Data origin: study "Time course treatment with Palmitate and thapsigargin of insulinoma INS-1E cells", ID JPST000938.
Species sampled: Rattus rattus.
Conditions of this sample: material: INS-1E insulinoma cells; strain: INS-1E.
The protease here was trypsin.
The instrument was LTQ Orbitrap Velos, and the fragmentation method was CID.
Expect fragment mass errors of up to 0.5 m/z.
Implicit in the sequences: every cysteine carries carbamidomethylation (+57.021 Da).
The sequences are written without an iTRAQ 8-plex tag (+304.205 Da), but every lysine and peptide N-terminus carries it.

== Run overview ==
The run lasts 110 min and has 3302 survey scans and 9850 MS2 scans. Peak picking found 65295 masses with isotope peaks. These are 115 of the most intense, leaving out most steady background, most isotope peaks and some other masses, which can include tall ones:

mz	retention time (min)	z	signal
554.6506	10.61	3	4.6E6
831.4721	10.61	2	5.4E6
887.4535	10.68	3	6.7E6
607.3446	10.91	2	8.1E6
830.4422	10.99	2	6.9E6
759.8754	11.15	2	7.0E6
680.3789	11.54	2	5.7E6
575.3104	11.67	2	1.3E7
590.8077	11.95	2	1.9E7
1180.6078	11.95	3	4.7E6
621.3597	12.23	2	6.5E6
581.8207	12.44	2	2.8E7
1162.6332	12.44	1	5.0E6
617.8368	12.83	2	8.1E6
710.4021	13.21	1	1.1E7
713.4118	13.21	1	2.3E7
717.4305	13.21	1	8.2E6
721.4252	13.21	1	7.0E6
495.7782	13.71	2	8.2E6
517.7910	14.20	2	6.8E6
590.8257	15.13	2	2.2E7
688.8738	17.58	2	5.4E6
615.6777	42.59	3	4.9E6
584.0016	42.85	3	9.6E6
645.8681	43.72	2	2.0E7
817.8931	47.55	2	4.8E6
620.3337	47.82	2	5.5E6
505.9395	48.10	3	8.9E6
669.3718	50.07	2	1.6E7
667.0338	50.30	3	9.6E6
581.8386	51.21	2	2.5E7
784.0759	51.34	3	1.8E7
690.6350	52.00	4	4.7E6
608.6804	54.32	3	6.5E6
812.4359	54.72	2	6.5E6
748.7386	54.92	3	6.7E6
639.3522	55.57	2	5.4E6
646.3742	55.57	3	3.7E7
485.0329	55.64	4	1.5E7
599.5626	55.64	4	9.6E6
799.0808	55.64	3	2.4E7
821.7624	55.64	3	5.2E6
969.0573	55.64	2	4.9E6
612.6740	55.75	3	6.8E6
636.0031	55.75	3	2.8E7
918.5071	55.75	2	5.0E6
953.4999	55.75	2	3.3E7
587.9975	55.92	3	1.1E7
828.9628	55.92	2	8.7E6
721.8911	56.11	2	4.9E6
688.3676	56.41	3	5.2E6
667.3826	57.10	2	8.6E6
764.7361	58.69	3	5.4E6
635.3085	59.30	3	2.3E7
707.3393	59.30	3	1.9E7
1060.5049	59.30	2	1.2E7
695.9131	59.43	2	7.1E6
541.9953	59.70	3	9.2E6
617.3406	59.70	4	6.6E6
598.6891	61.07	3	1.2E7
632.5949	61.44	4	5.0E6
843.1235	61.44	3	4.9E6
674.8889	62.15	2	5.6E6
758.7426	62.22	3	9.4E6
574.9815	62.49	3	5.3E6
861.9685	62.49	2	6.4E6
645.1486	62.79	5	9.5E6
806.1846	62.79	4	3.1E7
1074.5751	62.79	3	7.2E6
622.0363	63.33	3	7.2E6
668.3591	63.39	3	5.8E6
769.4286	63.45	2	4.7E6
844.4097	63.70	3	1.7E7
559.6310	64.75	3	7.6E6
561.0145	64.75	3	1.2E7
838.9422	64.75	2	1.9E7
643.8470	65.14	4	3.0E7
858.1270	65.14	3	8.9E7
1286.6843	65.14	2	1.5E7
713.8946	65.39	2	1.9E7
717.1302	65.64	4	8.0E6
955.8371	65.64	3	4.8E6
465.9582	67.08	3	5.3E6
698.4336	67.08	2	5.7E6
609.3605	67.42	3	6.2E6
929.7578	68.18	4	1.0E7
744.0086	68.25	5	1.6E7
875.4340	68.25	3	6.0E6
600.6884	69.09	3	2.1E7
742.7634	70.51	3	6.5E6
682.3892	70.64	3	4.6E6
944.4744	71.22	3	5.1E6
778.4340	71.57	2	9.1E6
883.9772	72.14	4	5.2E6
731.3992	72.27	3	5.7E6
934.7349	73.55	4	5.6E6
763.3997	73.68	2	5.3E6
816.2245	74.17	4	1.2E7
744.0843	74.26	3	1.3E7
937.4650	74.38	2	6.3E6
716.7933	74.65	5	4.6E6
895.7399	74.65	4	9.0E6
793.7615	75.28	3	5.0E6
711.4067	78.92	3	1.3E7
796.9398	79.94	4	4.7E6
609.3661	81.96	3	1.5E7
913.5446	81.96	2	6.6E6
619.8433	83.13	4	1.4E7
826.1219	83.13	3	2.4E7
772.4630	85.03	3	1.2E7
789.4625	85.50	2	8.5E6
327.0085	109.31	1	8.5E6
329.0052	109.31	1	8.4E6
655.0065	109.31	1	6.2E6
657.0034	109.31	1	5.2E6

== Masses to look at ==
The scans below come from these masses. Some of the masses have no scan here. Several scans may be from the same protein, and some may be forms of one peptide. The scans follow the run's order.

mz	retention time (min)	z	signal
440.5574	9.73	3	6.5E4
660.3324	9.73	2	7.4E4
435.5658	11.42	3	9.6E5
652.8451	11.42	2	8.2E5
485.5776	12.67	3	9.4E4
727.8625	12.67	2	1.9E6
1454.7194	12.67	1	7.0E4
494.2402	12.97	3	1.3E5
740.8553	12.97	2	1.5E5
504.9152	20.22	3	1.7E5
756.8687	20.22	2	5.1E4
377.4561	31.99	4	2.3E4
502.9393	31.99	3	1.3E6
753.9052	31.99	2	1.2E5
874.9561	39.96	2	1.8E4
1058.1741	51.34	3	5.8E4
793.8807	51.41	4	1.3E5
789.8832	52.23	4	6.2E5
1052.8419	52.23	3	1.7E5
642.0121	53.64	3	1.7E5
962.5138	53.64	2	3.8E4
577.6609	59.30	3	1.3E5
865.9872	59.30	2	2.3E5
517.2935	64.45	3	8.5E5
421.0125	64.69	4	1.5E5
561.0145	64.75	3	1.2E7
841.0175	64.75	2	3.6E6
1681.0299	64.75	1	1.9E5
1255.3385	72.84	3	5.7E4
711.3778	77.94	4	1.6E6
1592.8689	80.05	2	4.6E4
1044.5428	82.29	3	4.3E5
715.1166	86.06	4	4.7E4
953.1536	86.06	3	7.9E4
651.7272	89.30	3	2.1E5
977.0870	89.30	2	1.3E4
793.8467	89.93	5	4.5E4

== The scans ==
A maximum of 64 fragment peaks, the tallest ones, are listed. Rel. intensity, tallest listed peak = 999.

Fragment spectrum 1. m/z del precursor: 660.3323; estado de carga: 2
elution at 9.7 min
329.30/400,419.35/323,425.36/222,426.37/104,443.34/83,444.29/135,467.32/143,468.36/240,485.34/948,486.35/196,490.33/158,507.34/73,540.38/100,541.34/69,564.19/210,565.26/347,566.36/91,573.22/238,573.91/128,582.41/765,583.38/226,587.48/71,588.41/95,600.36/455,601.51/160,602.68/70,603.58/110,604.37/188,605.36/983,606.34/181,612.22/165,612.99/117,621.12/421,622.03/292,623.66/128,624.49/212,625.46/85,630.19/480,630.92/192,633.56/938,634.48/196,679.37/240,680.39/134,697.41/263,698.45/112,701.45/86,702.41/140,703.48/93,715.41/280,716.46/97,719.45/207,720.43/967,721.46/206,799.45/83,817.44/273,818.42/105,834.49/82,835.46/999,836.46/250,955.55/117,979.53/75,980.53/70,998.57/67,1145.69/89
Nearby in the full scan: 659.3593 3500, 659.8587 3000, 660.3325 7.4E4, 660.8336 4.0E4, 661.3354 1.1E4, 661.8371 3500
Ion assignments: 329.30 y3 +GPR; 485.34 y4 +R; 600.36 y5 +D; 715.41 y6 +D; 419.35 b1 +N; 490.33 b2 +A; 605.36 b3 +D; 720.43 b4 +D; 835.46 b5 +D; 1145.69 b8 +RGP; 468.36 y4-17; 697.41 y6-18; 587.48 b3-18; 588.41 b3-17; 702.41 b4-18; 817.44 b5-18; 486.35 y4 13C; 601.51 y5 13C; 606.34 b3 13C; 698.45 y6-18 13C; 716.46 y6 13C; 721.46 b4 13C; 836.46 b5 13C
Peptide matches:
1) NADDDRGPR | 99%

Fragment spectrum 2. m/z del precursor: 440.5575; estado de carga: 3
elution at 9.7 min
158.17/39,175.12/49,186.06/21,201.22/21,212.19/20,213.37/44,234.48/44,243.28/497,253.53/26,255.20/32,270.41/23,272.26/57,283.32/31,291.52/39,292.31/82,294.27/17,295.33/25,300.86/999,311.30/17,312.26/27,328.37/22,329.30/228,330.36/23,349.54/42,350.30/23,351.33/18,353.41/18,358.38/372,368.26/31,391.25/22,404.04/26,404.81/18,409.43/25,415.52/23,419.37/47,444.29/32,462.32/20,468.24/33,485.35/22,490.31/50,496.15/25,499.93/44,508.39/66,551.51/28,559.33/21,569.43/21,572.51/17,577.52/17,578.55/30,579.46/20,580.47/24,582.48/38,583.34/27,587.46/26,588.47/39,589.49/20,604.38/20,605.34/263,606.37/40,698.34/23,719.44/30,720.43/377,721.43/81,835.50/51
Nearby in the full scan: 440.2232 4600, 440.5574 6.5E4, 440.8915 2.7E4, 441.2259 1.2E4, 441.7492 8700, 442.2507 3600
The same neutral mass as scan 1, at another charge and at about the same time. The peaks in common include scan 1's b1, b2, b3, b4, b5, y3 and y4.
Ion assignments: 175.12 y1 +R; 272.26 y2 +P; 329.30 y3 +G; 485.35 y4 +R; 243.28 y4^2+; 300.86 y5^2+ +D; 358.38 y6^2+ +D; 419.37 b1 +N; 490.31 b2 +A; 605.34 b3 +D; 720.43 b4 +D; 835.50 b5 +D; 158.17 y1-17; 255.20 y2-17; 312.26 y3-17; 606.37 b3 13C; 721.43 b4 13C
Peptide matches:
1) NADDDRGPR | 99%

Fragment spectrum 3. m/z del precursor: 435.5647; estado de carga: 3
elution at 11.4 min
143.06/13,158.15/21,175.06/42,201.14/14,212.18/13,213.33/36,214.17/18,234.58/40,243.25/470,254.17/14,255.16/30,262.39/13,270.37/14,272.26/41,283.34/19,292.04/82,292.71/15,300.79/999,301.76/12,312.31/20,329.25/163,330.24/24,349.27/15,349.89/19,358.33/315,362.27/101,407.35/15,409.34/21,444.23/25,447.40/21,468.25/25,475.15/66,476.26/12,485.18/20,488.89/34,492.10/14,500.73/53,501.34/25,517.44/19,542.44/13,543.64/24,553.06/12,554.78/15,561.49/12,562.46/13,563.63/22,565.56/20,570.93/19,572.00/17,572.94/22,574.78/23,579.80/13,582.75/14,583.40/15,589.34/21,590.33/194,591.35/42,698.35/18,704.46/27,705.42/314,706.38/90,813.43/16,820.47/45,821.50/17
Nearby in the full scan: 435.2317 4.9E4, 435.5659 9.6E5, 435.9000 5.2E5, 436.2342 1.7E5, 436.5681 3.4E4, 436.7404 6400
Ion assignments: 175.06 y1 +R; 272.26 y2 +P; 329.25 y3 +G; 243.25 y4^2+ +R; 300.79 y5^2+ +D; 358.33 y6^2+ +D; 362.27 b1 +G; 590.33 b3 +LD; 705.42 b4 +D; 820.47 b5 +D; 488.89 b6^2+ +R; 158.15 y1-17; 255.16 y2-17; 447.40 a2; 292.04 y5-18^2+ or y5-17^2+; 591.35 b3 13C; 706.38 b4 13C; 821.50 b5 13C
Peptide matches:
1) GLDDDRGPR | 99%

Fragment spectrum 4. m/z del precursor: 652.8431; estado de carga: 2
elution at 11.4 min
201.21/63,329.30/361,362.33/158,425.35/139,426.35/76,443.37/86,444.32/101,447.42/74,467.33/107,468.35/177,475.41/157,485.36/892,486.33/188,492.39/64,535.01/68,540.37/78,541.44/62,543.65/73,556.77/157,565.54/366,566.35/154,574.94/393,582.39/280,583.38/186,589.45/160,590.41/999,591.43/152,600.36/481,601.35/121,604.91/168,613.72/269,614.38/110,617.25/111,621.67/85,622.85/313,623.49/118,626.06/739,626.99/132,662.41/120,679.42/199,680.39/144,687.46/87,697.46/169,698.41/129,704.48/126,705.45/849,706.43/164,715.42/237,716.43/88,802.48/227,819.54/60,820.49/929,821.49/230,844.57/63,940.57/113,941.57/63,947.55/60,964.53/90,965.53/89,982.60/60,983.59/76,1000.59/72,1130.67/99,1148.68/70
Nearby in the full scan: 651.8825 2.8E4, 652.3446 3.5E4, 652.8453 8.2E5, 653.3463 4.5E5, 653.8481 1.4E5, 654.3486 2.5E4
Same neutral mass as scan 3, at another charge and at about the same time. The peaks in common include that scan's b1, b3, b4, b5 and y3.
Ion assignments: 329.30 y3 +GPR; 485.36 y4 +R; 600.36 y5 +D; 715.42 y6 +D; 362.33 b1 +G; 475.41 b2 +L; 590.41 b3 +D; 705.45 b4 +D; 820.49 b5 +D; 1130.67 b8 +RGP; 467.33 y4-18; 468.35 y4-17; 582.39 y5-18; 697.46 y6-18; 687.46 b4-18; 802.48 b5-18; 447.42 a2; 486.33 y4 13C; 591.43 b3 13C; 601.35 y5 13C; 706.43 b4 13C; 716.43 y6 13C; 821.49 b5 13C
Peptide matches:
1) GLDDDRGPR | 99%

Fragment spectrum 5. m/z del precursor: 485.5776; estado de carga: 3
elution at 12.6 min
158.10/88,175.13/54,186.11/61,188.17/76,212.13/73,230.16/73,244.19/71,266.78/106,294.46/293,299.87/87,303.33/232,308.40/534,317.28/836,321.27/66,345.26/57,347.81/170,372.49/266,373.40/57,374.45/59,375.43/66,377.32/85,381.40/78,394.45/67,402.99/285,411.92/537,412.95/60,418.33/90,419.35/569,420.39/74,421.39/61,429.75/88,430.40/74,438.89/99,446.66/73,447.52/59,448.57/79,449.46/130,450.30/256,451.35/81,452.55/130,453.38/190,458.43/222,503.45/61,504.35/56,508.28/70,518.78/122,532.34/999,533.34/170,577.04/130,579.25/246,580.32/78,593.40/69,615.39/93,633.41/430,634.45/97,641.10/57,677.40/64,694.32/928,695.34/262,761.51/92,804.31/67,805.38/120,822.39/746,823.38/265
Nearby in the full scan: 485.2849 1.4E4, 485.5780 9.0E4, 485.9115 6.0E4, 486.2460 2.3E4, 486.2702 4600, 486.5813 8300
Ion assignments: 175.13 y1 +R; 303.33 y2 +Q; 450.30 y3 +M[Oxidation]; 579.25 y4 +E; 694.32 y5 +D; 347.81 y5^2+; 822.39 y6 +Q; 411.92 y6^2+; 518.78 y8^2+ +LT; 419.35 b1 +N; 532.34 b2 +L; 633.41 b3 +T; 317.28 b3^2+; 761.51 b4 +Q; 381.40 b4^2+; 438.89 b5^2+ +D; 503.45 b6^2+ +E; 577.04 b7^2+ +M[Oxidation]; 158.10 y1-17; 805.38 y6-17; 453.38 y7-18^2+; 615.39 b3-18; 372.49 b4-18^2+; 429.75 b5-18^2+; 420.39 b1 13C; 451.35 y3 13C; 533.34 b2 13C; 580.32 y4 13C; 634.45 b3 13C; 695.34 y5 13C; 823.38 y6 13C
Peptide matches:
1) NLTQDEM[Oxidation]QR | 99%

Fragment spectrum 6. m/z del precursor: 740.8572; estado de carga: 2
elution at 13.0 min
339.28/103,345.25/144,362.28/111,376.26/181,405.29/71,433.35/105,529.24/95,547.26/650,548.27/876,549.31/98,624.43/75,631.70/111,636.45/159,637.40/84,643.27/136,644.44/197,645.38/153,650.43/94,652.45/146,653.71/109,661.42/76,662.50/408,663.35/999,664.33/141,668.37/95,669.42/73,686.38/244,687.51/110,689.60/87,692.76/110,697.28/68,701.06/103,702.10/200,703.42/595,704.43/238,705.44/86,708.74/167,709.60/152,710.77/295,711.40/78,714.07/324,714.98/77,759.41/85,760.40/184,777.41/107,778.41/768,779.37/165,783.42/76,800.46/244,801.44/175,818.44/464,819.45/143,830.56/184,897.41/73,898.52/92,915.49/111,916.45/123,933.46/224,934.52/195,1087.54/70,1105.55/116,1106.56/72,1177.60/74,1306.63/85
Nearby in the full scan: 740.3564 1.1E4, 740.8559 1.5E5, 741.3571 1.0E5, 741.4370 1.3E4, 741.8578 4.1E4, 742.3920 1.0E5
Ion assignments: 547.26 y4; 703.42 y5 +R; 818.44 y6 +D; 933.46 y7 +D; 362.28 b1 +G; 433.35 b2 +A; 548.27 b3 +D; 663.35 b4 +D; 778.41 b5 +D; 1306.63 b9; 529.24 y4-18; 686.38 y5-17; 800.46 y6-18; 915.49 y7-18; 760.40 b5-18; 405.29 a2; 916.45 b6-18 or y7-17; 549.31 b3 13C; 664.33 b4 13C; 687.51 y5-17 13C; 704.43 y5 13C; 779.37 b5 13C; 819.45 y6 13C
Peptide matches:
1) GADDDRGPW[Dioxidation]R | 90%

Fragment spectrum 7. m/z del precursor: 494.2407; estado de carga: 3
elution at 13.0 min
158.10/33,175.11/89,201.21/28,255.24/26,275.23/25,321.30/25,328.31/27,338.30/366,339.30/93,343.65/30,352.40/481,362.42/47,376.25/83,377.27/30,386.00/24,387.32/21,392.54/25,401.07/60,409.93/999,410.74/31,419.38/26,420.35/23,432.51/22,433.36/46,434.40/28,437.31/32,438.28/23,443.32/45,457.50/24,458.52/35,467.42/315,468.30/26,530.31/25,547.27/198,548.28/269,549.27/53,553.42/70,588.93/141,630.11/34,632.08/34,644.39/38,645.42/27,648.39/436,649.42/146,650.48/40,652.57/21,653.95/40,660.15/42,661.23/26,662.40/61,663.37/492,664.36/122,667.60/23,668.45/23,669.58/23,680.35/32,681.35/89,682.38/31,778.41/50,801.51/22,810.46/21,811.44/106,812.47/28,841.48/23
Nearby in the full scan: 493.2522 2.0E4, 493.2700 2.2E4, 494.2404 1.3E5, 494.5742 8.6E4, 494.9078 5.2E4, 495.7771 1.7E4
Same neutral mass as scan 6, in a different charge state and at about the same time. Shared peaks include that scan's b1, b2, b3, b4, b5 and y4.
Ion assignments: 175.11 y1 +R; 547.27 y4 +GPW[Dioxidation]; 352.40 y5^2+ +R; 409.93 y6^2+ +D; 467.42 y7^2+ +D; 362.42 b1 +G; 433.36 b2 +A; 548.28 b3 +D; 663.37 b4 +D; 778.41 b5 +D; 158.10 y1-17; 376.25 y2-17; 377.27 y2-17 13C; 549.27 b3 13C; 664.36 b4 13C
Peptide matches:
1) GADDDRGPW[Dioxidation]R | 85%

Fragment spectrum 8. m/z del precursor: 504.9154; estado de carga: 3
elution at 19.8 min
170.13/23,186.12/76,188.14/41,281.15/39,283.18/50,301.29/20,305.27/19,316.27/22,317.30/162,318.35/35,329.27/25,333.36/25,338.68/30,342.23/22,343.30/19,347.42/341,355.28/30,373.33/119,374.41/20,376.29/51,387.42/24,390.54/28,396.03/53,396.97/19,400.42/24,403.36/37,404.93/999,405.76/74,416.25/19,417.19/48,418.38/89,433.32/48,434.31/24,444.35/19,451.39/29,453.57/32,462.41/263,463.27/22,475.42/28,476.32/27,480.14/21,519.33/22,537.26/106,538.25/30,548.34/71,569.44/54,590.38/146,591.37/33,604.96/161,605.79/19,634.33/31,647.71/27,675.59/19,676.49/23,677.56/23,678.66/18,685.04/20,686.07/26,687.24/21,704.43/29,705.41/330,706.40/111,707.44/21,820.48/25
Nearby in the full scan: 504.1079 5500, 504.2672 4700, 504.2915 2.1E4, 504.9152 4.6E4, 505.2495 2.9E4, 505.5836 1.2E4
Ion assignments: 537.26 y4; 347.42 y5^2+ +R; 404.93 y6^2+ +D; 462.41 y7^2+ +D; 548.34 y9^2+ +GD; 418.38 b1 +I; 475.42 b2 +G; 590.38 b3 +D; 705.41 b4 +D; 820.48 b5 +D; 538.25 y4 13C; 591.37 b3 13C; 706.40 b4 13C
Peptide matches:
1) IGDDDRGSW[Dioxidation]R | 85%

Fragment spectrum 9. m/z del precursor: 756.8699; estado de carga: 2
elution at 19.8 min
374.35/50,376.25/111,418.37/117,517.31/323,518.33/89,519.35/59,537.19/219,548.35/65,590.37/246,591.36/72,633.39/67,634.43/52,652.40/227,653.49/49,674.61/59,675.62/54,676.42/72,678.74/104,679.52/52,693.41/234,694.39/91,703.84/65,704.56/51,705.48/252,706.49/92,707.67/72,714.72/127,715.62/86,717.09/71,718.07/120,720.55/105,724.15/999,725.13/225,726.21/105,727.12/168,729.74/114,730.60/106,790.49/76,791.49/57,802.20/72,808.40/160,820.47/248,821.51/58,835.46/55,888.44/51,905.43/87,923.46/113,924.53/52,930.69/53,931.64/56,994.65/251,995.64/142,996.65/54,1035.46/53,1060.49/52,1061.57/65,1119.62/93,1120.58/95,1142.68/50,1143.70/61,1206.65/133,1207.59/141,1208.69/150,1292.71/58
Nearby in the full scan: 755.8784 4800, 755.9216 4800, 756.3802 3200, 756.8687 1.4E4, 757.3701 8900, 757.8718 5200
Same neutral mass as scan 8, in a different charge state and at about the same time. Recurring here: that scan's b1, b3, b4, b5, y4 and y9^2+.
Ion assignments: 537.19 y4; 693.41 y5 +R; 808.40 y6 +D; 923.46 y7 +D; 548.35 y9^2+ +GD; 418.37 b1 +I; 590.37 b3 +GD; 705.48 b4 +D; 820.47 b5 +D; 517.31 b7^2+ +RG; 1120.58 b8 +S; 376.25 y2-17; 676.42 y5-17; 790.49 y6-18; 905.43 y7-18; 591.36 b3 13C; 694.39 y5 13C; 706.49 b4 13C; 821.51 b5 13C; 924.53 y7 13C
Peptide matches:
1) IGDDDRGSW[Dioxidation]R | 85%

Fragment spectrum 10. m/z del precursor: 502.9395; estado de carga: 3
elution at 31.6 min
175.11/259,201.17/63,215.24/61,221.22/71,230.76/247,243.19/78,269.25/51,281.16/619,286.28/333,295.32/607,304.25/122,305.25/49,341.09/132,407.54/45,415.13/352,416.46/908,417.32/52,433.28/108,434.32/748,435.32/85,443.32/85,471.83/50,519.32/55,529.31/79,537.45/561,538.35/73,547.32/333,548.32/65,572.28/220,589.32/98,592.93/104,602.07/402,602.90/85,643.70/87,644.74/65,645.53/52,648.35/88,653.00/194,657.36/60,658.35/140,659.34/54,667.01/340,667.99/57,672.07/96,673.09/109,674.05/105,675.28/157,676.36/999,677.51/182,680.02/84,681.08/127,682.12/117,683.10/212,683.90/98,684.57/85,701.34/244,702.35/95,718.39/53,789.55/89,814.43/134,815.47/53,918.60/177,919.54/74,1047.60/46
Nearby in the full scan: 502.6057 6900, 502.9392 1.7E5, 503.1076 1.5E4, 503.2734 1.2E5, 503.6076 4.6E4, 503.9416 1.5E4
Ion assignments: 175.11 y1 +R; 304.25 y2 +E; 230.76 y3^2+ +R; 589.32 y4 +E; 295.32 y4^2+; 718.39 y5 +E; 416.46 y6^2+ +I; 537.45 y8^2+ +LE; 434.32 b1 +E; 547.32 b2 +L; 676.36 b3 +E; 789.55 b4 +I; 918.60 b5 +E; 1047.60 b6 +E; 602.07 b7^2+ +R; 667.01 b8^2+ +E; 443.32 y3-17; 572.28 y4-17; 701.34 y5-17; 814.43 y6-17; 471.83 y7-18^2+; 529.31 b2-18; 519.32 a2; 648.35 a3; 435.32 b1 13C; 548.32 b2 13C; 677.51 b3 13C; 702.35 y5-17 13C; 815.47 y6-17 13C; 919.54 b5 13C
Peptide matches:
1) ELEIEERER | 99%

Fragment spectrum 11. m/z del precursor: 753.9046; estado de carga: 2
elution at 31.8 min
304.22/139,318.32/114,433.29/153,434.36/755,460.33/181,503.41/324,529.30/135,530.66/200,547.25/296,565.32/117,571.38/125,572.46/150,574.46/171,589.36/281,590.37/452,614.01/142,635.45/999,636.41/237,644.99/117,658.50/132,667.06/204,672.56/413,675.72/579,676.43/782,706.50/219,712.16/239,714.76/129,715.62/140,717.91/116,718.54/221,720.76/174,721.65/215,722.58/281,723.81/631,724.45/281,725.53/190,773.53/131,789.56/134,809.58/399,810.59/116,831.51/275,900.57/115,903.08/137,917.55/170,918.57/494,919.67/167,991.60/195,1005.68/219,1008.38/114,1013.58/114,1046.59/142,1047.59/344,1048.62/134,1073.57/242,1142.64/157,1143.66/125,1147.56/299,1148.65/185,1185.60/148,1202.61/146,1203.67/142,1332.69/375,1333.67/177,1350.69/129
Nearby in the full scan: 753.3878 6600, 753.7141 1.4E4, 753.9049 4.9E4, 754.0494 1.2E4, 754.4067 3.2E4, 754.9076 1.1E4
Same neutral mass as scan 10, at another charge and at about the same time. The peaks in common include scan 10's b3, b4, b5, b6, b8^2+, y2, y4 and y5.
Ion assignments: 304.22 y2 +ER; 460.33 y3 +R; 589.36 y4 +E; 718.54 y5 +E; 831.51 y6 +I; 1073.57 y8 +LE; 434.36 b1 +E; 547.25 b2 +L; 676.43 b3 +E; 789.56 b4 +I; 918.57 b5 +E; 1047.59 b6 +E; 1332.69 b8 +RE; 667.06 b8^2+; 571.38 y4-18; 529.30 b2-18; 658.50 b3-18; 900.57 b5-18; 1185.60 b7-18; 919.67 b5 13C; 1048.62 b6 13C; 1333.67 b8 13C
Peptide matches:
1) ELEIEERER | 99%

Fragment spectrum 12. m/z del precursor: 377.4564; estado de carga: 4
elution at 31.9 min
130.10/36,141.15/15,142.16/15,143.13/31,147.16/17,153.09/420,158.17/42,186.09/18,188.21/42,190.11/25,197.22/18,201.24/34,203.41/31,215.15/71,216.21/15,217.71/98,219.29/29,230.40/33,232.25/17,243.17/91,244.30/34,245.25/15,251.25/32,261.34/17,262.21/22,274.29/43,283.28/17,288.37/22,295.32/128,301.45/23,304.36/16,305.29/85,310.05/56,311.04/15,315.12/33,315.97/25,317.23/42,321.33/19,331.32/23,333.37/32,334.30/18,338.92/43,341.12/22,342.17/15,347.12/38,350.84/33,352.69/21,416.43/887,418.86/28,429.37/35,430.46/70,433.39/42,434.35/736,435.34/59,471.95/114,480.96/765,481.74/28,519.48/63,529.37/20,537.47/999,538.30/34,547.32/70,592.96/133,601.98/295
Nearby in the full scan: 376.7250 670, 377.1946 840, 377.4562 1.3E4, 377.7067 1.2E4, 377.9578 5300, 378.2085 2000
The same neutral mass as scan 10, in a different charge state and at about the same time. Recurring here: scan 10's b1, b2, y4^2+, y6^2+ and y8^2+.
Ion assignments: 295.32 y4^2+; 416.43 y6^2+ +IE; 480.96 y7^2+ +E; 537.47 y8^2+ +L; 434.35 b1 +E; 217.71 b1^2+; 547.32 b2 +L; 471.95 y7-18^2+; 435.34 b1 13C
Peptide matches:
1) ELEIEERER | 90%

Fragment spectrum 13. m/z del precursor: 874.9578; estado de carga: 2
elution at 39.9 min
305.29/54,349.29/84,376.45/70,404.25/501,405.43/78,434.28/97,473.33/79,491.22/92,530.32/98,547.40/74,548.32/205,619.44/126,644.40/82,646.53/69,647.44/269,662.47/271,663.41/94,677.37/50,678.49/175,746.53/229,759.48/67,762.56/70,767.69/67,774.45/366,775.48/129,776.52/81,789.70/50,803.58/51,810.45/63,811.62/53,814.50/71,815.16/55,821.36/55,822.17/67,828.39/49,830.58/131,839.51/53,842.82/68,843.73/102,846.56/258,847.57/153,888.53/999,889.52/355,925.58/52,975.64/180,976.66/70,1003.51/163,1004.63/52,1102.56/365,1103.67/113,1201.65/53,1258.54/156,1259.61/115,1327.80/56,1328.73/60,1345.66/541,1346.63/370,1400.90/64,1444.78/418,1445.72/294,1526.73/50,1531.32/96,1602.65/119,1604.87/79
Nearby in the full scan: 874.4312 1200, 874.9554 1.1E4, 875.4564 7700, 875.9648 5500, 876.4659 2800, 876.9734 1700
Ion assignments: 349.29 y3 +SSR; 677.37 y6 +AQE; 774.45 y7 +P; 888.53 y8 +N; 1003.51 y9 +D; 1102.56 y10 +V; 1201.65 y11 +V; 1258.54 y12 +G; 1345.66 y13 +S; 404.25 b1 +V; 491.22 b2 +S; 548.32 b3 +G; 647.44 b4 +V; 746.53 b5 +V; 975.64 b7 +DN; 1400.90 b11; 1327.80 y13-18; 1328.73 y13-17; 473.33 b2-18; 530.32 b3-18; 376.45 a1; 619.44 a4; 405.43 b1 13C; 775.48 y7 13C; 889.52 y8 13C; 976.66 b7 13C; 1004.63 y9 13C; 1103.67 y10 13C; 1259.61 y12 13C; 1346.63 y13 13C
Peptide matches:
1) VSGVVDNPAQESSR | 99%

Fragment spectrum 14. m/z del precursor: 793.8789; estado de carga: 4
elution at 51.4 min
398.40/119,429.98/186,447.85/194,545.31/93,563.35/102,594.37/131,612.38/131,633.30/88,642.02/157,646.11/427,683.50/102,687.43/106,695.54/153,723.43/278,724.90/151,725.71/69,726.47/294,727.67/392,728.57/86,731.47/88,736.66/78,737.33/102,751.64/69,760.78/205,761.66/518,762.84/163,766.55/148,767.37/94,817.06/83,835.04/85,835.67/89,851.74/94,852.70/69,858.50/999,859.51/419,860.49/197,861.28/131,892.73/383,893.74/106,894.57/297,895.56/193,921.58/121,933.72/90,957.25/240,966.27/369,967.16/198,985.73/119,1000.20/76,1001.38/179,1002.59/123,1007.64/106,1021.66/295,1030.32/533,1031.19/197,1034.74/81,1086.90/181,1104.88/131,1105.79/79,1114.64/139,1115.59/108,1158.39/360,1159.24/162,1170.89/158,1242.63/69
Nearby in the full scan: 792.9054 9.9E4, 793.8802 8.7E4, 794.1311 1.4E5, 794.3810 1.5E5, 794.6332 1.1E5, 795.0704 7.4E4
Ion assignments: 761.66 y6; 858.50 y7 +P; 429.98 y7^2+; 727.67 y9^2+ +YK; 835.04 y11^2+ +QS; 892.73 y12^2+ +D; 563.35 b3 +NGS; 726.47 b4 +Y; 985.73 b6 +CV; 817.06 b11^2+; 1158.39 b14^2+ +SYK; 545.31 b3-18; 646.11 y8^2+ or y5; 762.84 y6 13C; 859.51 y7 13C
Peptide matches:
1) NGSYCVLQM[Dioxidation]DQSYKPDENEVR | 85%

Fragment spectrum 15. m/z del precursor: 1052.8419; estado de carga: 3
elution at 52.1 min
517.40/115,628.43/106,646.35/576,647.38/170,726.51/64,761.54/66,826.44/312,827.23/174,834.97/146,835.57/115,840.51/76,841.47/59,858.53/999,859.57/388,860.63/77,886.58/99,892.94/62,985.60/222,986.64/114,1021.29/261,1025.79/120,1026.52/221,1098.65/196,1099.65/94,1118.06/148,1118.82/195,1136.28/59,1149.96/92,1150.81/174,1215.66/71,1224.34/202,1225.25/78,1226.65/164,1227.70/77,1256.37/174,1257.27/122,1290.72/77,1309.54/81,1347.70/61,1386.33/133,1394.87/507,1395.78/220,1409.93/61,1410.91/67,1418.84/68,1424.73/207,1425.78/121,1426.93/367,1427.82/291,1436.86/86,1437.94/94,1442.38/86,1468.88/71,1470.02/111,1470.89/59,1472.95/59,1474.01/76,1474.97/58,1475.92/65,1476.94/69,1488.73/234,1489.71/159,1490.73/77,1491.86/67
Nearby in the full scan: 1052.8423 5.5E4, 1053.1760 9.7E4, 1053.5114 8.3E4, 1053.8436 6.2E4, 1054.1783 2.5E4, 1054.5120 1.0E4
Against scan 14, this peptide measures about 15.98 Da lighter. The peaks in common include that scan's b4, b6, y6, y7 and y11^2+.
Ion assignments: 517.40 y4; 646.35 y5 +E; 761.54 y6 +D; 858.53 y7 +P; 1290.72 y8 +K; 834.97 y11^2+ +QSY; 1136.28 y16^2+; 726.51 b4; 886.58 b5 +C; 985.60 b6 +V; 1098.65 b7 +L; 1226.65 b8 +Q; 1488.73 b10 +M[Oxidation]D; 1256.37 b16^2+; 1442.38 b19^2+ +ENE; 628.43 y5-18; 840.51 y7-18; 1436.86 y9-17; 1021.29 y14-18^2+; 647.38 y5 13C; 859.57 y7 13C; 986.64 b6 13C; 1099.65 b7 13C; 1227.70 b8 13C; 1437.94 y9-17 13C; 1489.71 b10 13C
Peptide matches:
1) NGSYCVLQM[Oxidation]DQSYKPDENEVR | 99%

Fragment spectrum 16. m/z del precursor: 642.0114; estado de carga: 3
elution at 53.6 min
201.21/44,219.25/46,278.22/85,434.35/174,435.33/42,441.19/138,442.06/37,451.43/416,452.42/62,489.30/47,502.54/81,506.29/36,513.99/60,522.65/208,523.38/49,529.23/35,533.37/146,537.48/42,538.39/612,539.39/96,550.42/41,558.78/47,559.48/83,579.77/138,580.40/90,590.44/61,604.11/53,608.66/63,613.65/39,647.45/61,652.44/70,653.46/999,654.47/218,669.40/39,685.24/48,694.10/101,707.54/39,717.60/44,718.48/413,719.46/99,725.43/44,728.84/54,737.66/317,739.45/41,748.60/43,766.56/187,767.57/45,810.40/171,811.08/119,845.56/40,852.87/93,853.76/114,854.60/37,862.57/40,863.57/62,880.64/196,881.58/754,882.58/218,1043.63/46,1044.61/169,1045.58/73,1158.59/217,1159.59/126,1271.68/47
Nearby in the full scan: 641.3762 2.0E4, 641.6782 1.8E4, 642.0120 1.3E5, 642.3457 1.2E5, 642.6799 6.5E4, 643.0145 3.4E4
Ion assignments: 451.43 y1 +K; 538.39 y2 +S; 653.46 y3 +D; 766.56 y4 +L; 880.64 y5 +N; 1043.63 y6 +Y; 522.65 y6^2+; 604.11 y7^2+ +Y; 434.35 b1 +E; 533.37 b2 +V; 590.44 b3 +G; 647.45 b4 +G; 718.48 b5 +A; 881.58 b6 +Y; 1044.61 b7 +Y; 1158.59 b8 +N; 579.77 b8^2+; 1271.68 b9 +L; 694.10 b10^2+ +D; 737.66 b11^2+ +S; 748.60 y4-18; 862.57 y5-18; 441.19 b6^2+ or y5^2+; 435.33 b1 13C; 452.42 y1 13C; 539.39 y2 13C; 654.47 y3 13C; 719.46 b5 13C; 767.57 y4 13C; 882.58 b6 13C; 1045.58 b7 13C; 1159.59 b8 13C
Peptide matches:
1) EVGGAYYNLDSK | 99%

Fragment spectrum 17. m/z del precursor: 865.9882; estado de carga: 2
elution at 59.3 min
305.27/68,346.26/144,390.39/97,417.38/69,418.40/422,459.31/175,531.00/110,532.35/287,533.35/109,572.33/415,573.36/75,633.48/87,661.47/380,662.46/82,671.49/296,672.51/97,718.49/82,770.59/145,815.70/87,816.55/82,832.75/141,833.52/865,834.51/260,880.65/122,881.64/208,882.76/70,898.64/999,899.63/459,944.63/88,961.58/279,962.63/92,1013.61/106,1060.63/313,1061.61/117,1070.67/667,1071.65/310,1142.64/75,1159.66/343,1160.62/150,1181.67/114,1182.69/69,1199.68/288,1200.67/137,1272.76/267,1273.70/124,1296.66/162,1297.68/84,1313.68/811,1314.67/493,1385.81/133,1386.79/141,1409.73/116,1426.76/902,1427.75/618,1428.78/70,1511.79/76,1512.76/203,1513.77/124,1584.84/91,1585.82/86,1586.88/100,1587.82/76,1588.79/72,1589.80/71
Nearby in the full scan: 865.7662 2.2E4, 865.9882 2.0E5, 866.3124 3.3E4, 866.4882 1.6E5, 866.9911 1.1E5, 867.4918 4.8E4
Ion assignments: 346.26 y3 +NGR; 459.31 y4 +I; 572.33 y5 +L; 671.49 y6 +V; 770.59 y7 +V; 898.64 y8 +Q; 1013.61 y9 +D; 1070.67 y10 +G; 1199.68 y11 +E; 1313.68 y12 +N; 418.40 b1 +L; 532.35 b2 +N; 661.47 b3 +E; 718.49 b4 +G; 833.52 b5 +D; 961.58 b6 +Q; 1060.63 b7 +V; 1159.66 b8 +V; 1272.76 b9 +L; 1385.81 b10 +I; 881.64 y8-17; 1181.67 y11-18; 1296.66 y12-17; 1142.64 b8-17; 390.39 a1; 633.48 a3; 533.35 b2 13C; 573.36 y5 13C; 662.46 b3 13C; 672.51 y6 13C; 834.51 b5 13C; 882.76 y8-17 13C; 899.63 y8 13C; 962.63 b6 13C; 1061.61 b7 13C; 1071.65 y10 13C; 1160.62 b8 13C; 1200.67 y11 13C; 1273.70 b9 13C; 1297.68 y12-17 13C; 1314.67 y12 13C; 1386.79 b10 13C
Peptide matches:
1) LNEGDQVVLINGR | 99%

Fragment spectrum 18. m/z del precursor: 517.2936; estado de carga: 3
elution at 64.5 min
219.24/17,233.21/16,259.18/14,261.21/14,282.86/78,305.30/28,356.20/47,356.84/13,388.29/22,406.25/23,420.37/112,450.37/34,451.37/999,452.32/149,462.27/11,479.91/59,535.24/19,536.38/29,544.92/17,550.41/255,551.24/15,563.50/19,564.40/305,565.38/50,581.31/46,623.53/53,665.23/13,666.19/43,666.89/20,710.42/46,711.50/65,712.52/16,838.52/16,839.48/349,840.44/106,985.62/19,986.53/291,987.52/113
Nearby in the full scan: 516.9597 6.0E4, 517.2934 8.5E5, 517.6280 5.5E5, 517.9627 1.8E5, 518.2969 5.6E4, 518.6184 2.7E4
Ion assignments: 451.37 y1 +K; 564.40 y2 +I; 282.86 y2^2+; 711.50 y3 +F; 581.31 b2 +FE; 710.42 b3 +E; 839.48 b4 +E; 420.37 b4^2+; 986.53 b5 +F; 565.38 y2 13C; 712.52 y3 13C; 840.44 b4 13C; 987.52 b5 13C
Peptide matches:
1) FEEEFIK | 85%
2) EFEEFLK | 10%
The evidence is split between these peptides.

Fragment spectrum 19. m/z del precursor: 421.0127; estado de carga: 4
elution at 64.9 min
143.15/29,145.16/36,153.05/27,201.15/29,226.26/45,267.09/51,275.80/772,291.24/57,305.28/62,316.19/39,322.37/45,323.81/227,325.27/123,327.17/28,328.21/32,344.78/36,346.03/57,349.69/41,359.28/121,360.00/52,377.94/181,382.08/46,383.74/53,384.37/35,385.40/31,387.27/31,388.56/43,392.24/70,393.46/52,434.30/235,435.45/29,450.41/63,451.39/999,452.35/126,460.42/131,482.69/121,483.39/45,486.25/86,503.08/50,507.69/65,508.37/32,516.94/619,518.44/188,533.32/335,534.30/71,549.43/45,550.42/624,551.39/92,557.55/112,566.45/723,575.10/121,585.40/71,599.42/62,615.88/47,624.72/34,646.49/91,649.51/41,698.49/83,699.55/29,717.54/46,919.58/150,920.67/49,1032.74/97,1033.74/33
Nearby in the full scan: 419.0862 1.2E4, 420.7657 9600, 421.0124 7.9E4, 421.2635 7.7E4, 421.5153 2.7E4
Ion assignments: 451.39 y1 +K; 226.26 y1^2+; 550.42 y2 +V; 275.80 y2^2+; 649.51 y3 +V; 325.27 y3^2+; 482.69 y6^2+ +SDL; 518.44 y7^2+ +A; 575.10 y8^2+ +L; 434.30 b1 +E; 533.32 b2 +V; 646.49 b3 +L; 323.81 b3^2+; 717.54 b4 +A; 359.28 b4^2+; 919.58 b6 +SD; 460.42 b6^2+; 1032.74 b7 +L; 516.94 b7^2+; 566.45 b8^2+ +V; 557.55 b8-18^2+; 435.45 b1 13C; 452.35 y1 13C; 534.30 b2 13C; 551.39 y2 13C; 920.67 b6 13C; 1033.74 b7 13C
Peptide matches:
1) EVLASDLVVK | 99%

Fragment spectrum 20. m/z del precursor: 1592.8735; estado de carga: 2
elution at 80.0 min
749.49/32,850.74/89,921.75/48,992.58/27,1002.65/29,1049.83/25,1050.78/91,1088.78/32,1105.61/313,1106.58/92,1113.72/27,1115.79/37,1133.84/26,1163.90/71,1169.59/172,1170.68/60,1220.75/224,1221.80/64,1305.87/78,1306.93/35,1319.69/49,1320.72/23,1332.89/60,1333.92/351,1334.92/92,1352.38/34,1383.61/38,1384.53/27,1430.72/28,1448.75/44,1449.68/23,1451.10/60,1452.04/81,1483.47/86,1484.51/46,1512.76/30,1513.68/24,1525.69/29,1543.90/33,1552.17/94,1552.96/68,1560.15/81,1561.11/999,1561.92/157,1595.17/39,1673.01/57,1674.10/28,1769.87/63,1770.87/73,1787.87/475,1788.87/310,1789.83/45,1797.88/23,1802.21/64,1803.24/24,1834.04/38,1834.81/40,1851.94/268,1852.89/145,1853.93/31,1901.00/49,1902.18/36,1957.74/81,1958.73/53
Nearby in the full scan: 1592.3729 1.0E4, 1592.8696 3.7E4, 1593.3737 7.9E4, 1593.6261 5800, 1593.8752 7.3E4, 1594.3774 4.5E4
Ion assignments: 1169.59 y9; 1383.61 y11 +VD; 1512.76 y12 +E; 1851.94 y15 +PLE; 850.74 b2 +LK; 921.75 b3 +A; 1050.78 b4 +E; 1163.90 b5 +L; 1220.75 b6 +G; 1333.92 b7 +I; 1543.90 b9 +PL; 1673.01 b10 +E; 1802.21 b11 +E; 1834.04 y15-18; 1305.87 a7; 1170.68 y9 13C; 1221.80 b6 13C; 1334.92 b7 13C; 1513.68 y12 13C; 1674.10 b10 13C; 1803.24 b11 13C; 1852.89 y15 13C
Peptide matches:
1) LKAELGIPLEEVDLNEM[Oxidation]NYLTR | 99%

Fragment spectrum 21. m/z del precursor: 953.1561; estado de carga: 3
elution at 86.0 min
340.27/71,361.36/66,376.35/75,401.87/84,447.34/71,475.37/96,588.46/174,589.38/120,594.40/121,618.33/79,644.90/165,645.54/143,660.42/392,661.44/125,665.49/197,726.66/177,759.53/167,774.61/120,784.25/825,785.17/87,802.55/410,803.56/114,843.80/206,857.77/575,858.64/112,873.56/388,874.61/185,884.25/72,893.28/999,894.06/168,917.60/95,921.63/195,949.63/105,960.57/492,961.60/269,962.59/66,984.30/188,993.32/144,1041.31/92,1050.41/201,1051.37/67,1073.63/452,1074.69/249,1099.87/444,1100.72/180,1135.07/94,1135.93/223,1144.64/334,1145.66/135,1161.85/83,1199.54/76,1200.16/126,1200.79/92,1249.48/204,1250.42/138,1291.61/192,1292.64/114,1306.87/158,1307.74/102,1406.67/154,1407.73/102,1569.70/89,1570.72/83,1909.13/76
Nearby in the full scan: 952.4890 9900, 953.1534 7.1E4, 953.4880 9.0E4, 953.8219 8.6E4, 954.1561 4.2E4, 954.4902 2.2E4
Ion assignments: 361.36 y3 +DAR; 589.38 y5 +EV; 660.42 y6 +A; 759.53 y7 +V; 873.56 y8 +N; 960.57 y9 +S; 1073.63 y10 +L; 1144.64 y11 +A; 1291.61 y12 +F; 1406.67 y13 +D; 1569.70 y14 +Y; 1909.13 y17 +PEL; 376.35 b1 +A; 447.34 b2 +A; 594.40 b3 +F; 665.49 b4 +A; 802.55 b5 +H; 401.87 b5^2+; 949.63 b6 +F; 475.37 b6^2+; 588.46 b8^2+ +PE; 644.90 b9^2+ +L; 726.66 b10^2+ +Y; 784.25 b11^2+ +D; 857.77 b12^2+ +F; 893.28 b13^2+ +A; 993.32 b15^2+ +LS; 1050.41 b16^2+ +N; 1099.87 b17^2+ +V; 1135.07 b18^2+ +A; 1199.54 b19^2+ +E; 1249.48 b20^2+ +V; 1306.87 b21^2+ +D; 884.25 b13-18^2+; 984.30 b15-18^2+; 1041.31 b16-18^2+; 921.63 a6; 661.44 y6 13C; 803.56 b5 13C; 874.61 y8 13C; 961.60 y9 13C; 1074.69 y10 13C; 1145.66 y11 13C; 1292.64 y12 13C; 1407.73 y13 13C; 1570.72 y14 13C
Peptide matches:
1) AAFAHFPELYDFALSNVAEVDAR | 99%

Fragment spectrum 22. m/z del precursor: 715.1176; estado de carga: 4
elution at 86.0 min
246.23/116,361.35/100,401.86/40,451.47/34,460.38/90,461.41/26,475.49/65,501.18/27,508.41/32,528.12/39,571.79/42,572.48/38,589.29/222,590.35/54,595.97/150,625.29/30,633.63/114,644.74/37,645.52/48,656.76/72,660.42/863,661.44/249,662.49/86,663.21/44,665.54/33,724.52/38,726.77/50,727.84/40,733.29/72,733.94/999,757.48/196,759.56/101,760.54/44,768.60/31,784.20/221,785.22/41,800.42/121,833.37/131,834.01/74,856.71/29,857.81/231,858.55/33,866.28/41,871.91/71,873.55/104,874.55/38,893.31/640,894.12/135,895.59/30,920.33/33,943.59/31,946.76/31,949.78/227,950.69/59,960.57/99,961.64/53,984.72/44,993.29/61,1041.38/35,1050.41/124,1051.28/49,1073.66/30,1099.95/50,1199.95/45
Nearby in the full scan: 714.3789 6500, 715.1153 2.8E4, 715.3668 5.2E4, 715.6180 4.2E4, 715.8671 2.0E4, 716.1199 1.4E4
Same neutral mass as scan 21, in a different charge state and at about the same time. Recurring here: scan 21's b16^2+, y3, y5, y6, y7, y8, y9 and y10.
Ion assignments: 246.23 y2 +AR; 361.35 y3 +D; 460.38 y4 +V; 589.29 y5 +E; 660.42 y6 +A; 759.56 y7 +V; 873.55 y8 +N; 960.57 y9 +S; 1073.66 y10 +L; 665.54 b4; 401.86 b5^2+ +H; 475.49 b6^2+ +F; 784.20 b11^2+; 857.81 b12^2+ +F; 893.31 b13^2+ +A; 949.78 b14^2+ +L; 993.29 b15^2+ +S; 1050.41 b16^2+ +N; 943.59 y9-17; 461.41 y4 13C; 590.35 y5 13C; 661.44 y6 13C; 760.54 y7 13C; 874.55 y8 13C; 961.64 y9 13C
Peptide matches:
1) AAFAHFPELYDFALSNVAEVDAR | 99%

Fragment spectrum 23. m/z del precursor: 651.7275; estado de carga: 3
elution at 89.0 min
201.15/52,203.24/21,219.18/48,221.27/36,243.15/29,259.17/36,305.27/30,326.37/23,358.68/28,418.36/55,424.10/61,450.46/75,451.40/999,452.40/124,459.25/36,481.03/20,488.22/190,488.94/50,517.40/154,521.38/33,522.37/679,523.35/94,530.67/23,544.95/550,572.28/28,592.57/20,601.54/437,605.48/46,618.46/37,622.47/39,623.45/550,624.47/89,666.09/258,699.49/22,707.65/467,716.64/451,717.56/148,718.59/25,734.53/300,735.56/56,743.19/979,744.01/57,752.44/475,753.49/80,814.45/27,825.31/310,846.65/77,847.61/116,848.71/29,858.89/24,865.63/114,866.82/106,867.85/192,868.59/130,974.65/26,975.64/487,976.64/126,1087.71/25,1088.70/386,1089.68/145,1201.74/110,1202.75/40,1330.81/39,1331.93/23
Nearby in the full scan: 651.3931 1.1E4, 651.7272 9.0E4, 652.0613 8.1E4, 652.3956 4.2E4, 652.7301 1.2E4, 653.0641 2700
Ion assignments: 451.40 y1 +K; 522.37 y2 +A; 623.45 y3 +T; 752.44 y4 +E; 865.63 y5 +L; 418.36 b1 +L; 517.40 b2 +V; 618.46 b3 +T; 846.65 b5 +VE; 975.64 b6 +E; 488.22 b6^2+; 1088.70 b7 +L; 544.95 b7^2+; 1201.74 b8 +L; 601.54 b8^2+; 1330.81 b9 +E; 666.09 b9^2+; 716.64 b10^2+ +T; 605.48 y3-18; 847.61 y5-18; 699.49 b4-18; 592.57 b8-18^2+; 707.65 b10-18^2+; 743.19 b11-18^2+; 452.40 y1 13C; 523.35 y2 13C; 624.47 y3 13C; 753.49 y4 13C; 848.71 y5-18 13C; 976.64 b6 13C; 1089.68 b7 13C; 1202.75 b8 13C; 1331.93 b9 13C
Peptide matches:
1) LVTVEELLETAK | 99%

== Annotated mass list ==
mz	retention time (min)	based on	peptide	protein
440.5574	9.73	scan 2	NADDDRGPR	Eif3a
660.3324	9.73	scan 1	NADDDRGPR	Eif3a
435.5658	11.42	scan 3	GLDDDRGPR	Eif3a
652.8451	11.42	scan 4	GLDDDRGPR	Eif3a
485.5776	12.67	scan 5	NLTQDEM[Oxidation]QR	Eif3a
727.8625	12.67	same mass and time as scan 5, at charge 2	NLTQDEM[Oxidation]QR	Eif3a
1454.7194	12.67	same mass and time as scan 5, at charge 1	NLTQDEM[Oxidation]QR	Eif3a
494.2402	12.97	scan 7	GADDDRGPW[Dioxidation]R	Eif3a
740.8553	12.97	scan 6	GADDDRGPW[Dioxidation]R	Eif3a
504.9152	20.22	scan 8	IGDDDRGSW[Dioxidation]R	Eif3a
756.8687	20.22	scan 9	IGDDDRGSW[Dioxidation]R	Eif3a
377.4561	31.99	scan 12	ELEIEERER	Eif3a
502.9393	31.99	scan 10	ELEIEERER	Eif3a
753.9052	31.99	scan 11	ELEIEERER	Eif3a
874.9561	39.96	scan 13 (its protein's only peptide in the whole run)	VSGVVDNPAQESSR	Micall2 (rests on one peptide)
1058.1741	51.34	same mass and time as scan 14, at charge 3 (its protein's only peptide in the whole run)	NGSYCVLQM[Dioxidation]DQSYKPDENEVR	Atic (rests on one peptide)
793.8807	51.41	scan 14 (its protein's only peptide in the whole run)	NGSYCVLQM[Dioxidation]DQSYKPDENEVR	Atic (rests on one peptide)
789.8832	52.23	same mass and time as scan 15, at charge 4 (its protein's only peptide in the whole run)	NGSYCVLQM[Oxidation]DQSYKPDENEVR	Atic (rests on one peptide)
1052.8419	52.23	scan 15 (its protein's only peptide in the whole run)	NGSYCVLQM[Oxidation]DQSYKPDENEVR	Atic (rests on one peptide)
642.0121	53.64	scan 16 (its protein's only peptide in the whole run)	EVGGAYYNLDSK	Josd1 (rests on one peptide)
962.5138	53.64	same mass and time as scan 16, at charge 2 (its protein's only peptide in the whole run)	EVGGAYYNLDSK	Josd1 (rests on one peptide)
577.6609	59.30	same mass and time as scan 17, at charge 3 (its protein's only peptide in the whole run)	LNEGDQVVLINGR	Ptpn4 (rests on one peptide)
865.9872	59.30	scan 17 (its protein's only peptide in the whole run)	LNEGDQVVLINGR	Ptpn4 (rests on one peptide)
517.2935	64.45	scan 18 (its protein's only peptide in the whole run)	FEEEFIK	Snx9 (rests on one peptide)
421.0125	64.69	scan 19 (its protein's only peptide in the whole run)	EVLASDLVVK	Nnt (rests on one peptide)
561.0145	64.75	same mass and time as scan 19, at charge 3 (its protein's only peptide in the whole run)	EVLASDLVVK	Nnt (rests on one peptide)
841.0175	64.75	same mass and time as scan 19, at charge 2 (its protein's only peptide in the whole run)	EVLASDLVVK	Nnt (rests on one peptide)
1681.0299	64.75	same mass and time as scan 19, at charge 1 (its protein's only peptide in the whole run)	EVLASDLVVK	Nnt (rests on one peptide)
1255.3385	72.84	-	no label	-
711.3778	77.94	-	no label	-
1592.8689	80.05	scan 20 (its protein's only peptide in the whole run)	LKAELGIPLEEVDLNEM[Oxidation]NYLTR	Idi1 (rests on one peptide)
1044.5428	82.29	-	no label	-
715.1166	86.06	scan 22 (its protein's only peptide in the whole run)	AAFAHFPELYDFALSNVAEVDAR	Aqr (rests on one peptide)
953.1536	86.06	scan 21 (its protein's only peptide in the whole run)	AAFAHFPELYDFALSNVAEVDAR	Aqr (rests on one peptide)
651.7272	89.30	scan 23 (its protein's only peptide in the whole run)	LVTVEELLETAK	Tcp11l1 (rests on one peptide)
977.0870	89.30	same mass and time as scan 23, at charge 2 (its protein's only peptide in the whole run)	LVTVEELLETAK	Tcp11l1 (rests on one peptide)
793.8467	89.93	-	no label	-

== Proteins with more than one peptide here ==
- Scans 1, 2, 3, 4, 5, 6, 7, 8, 9, 10, 11 and 12: 6 peptides of Eukaryotic translation initiation factor 3 subunit A (Eif3a, Q1JU68, Rattus norvegicus). These scans cover residues 309-317, 862-870, 961-969, 1001-1010, 1072-1080 and 1112-1121 of its 1354 residues.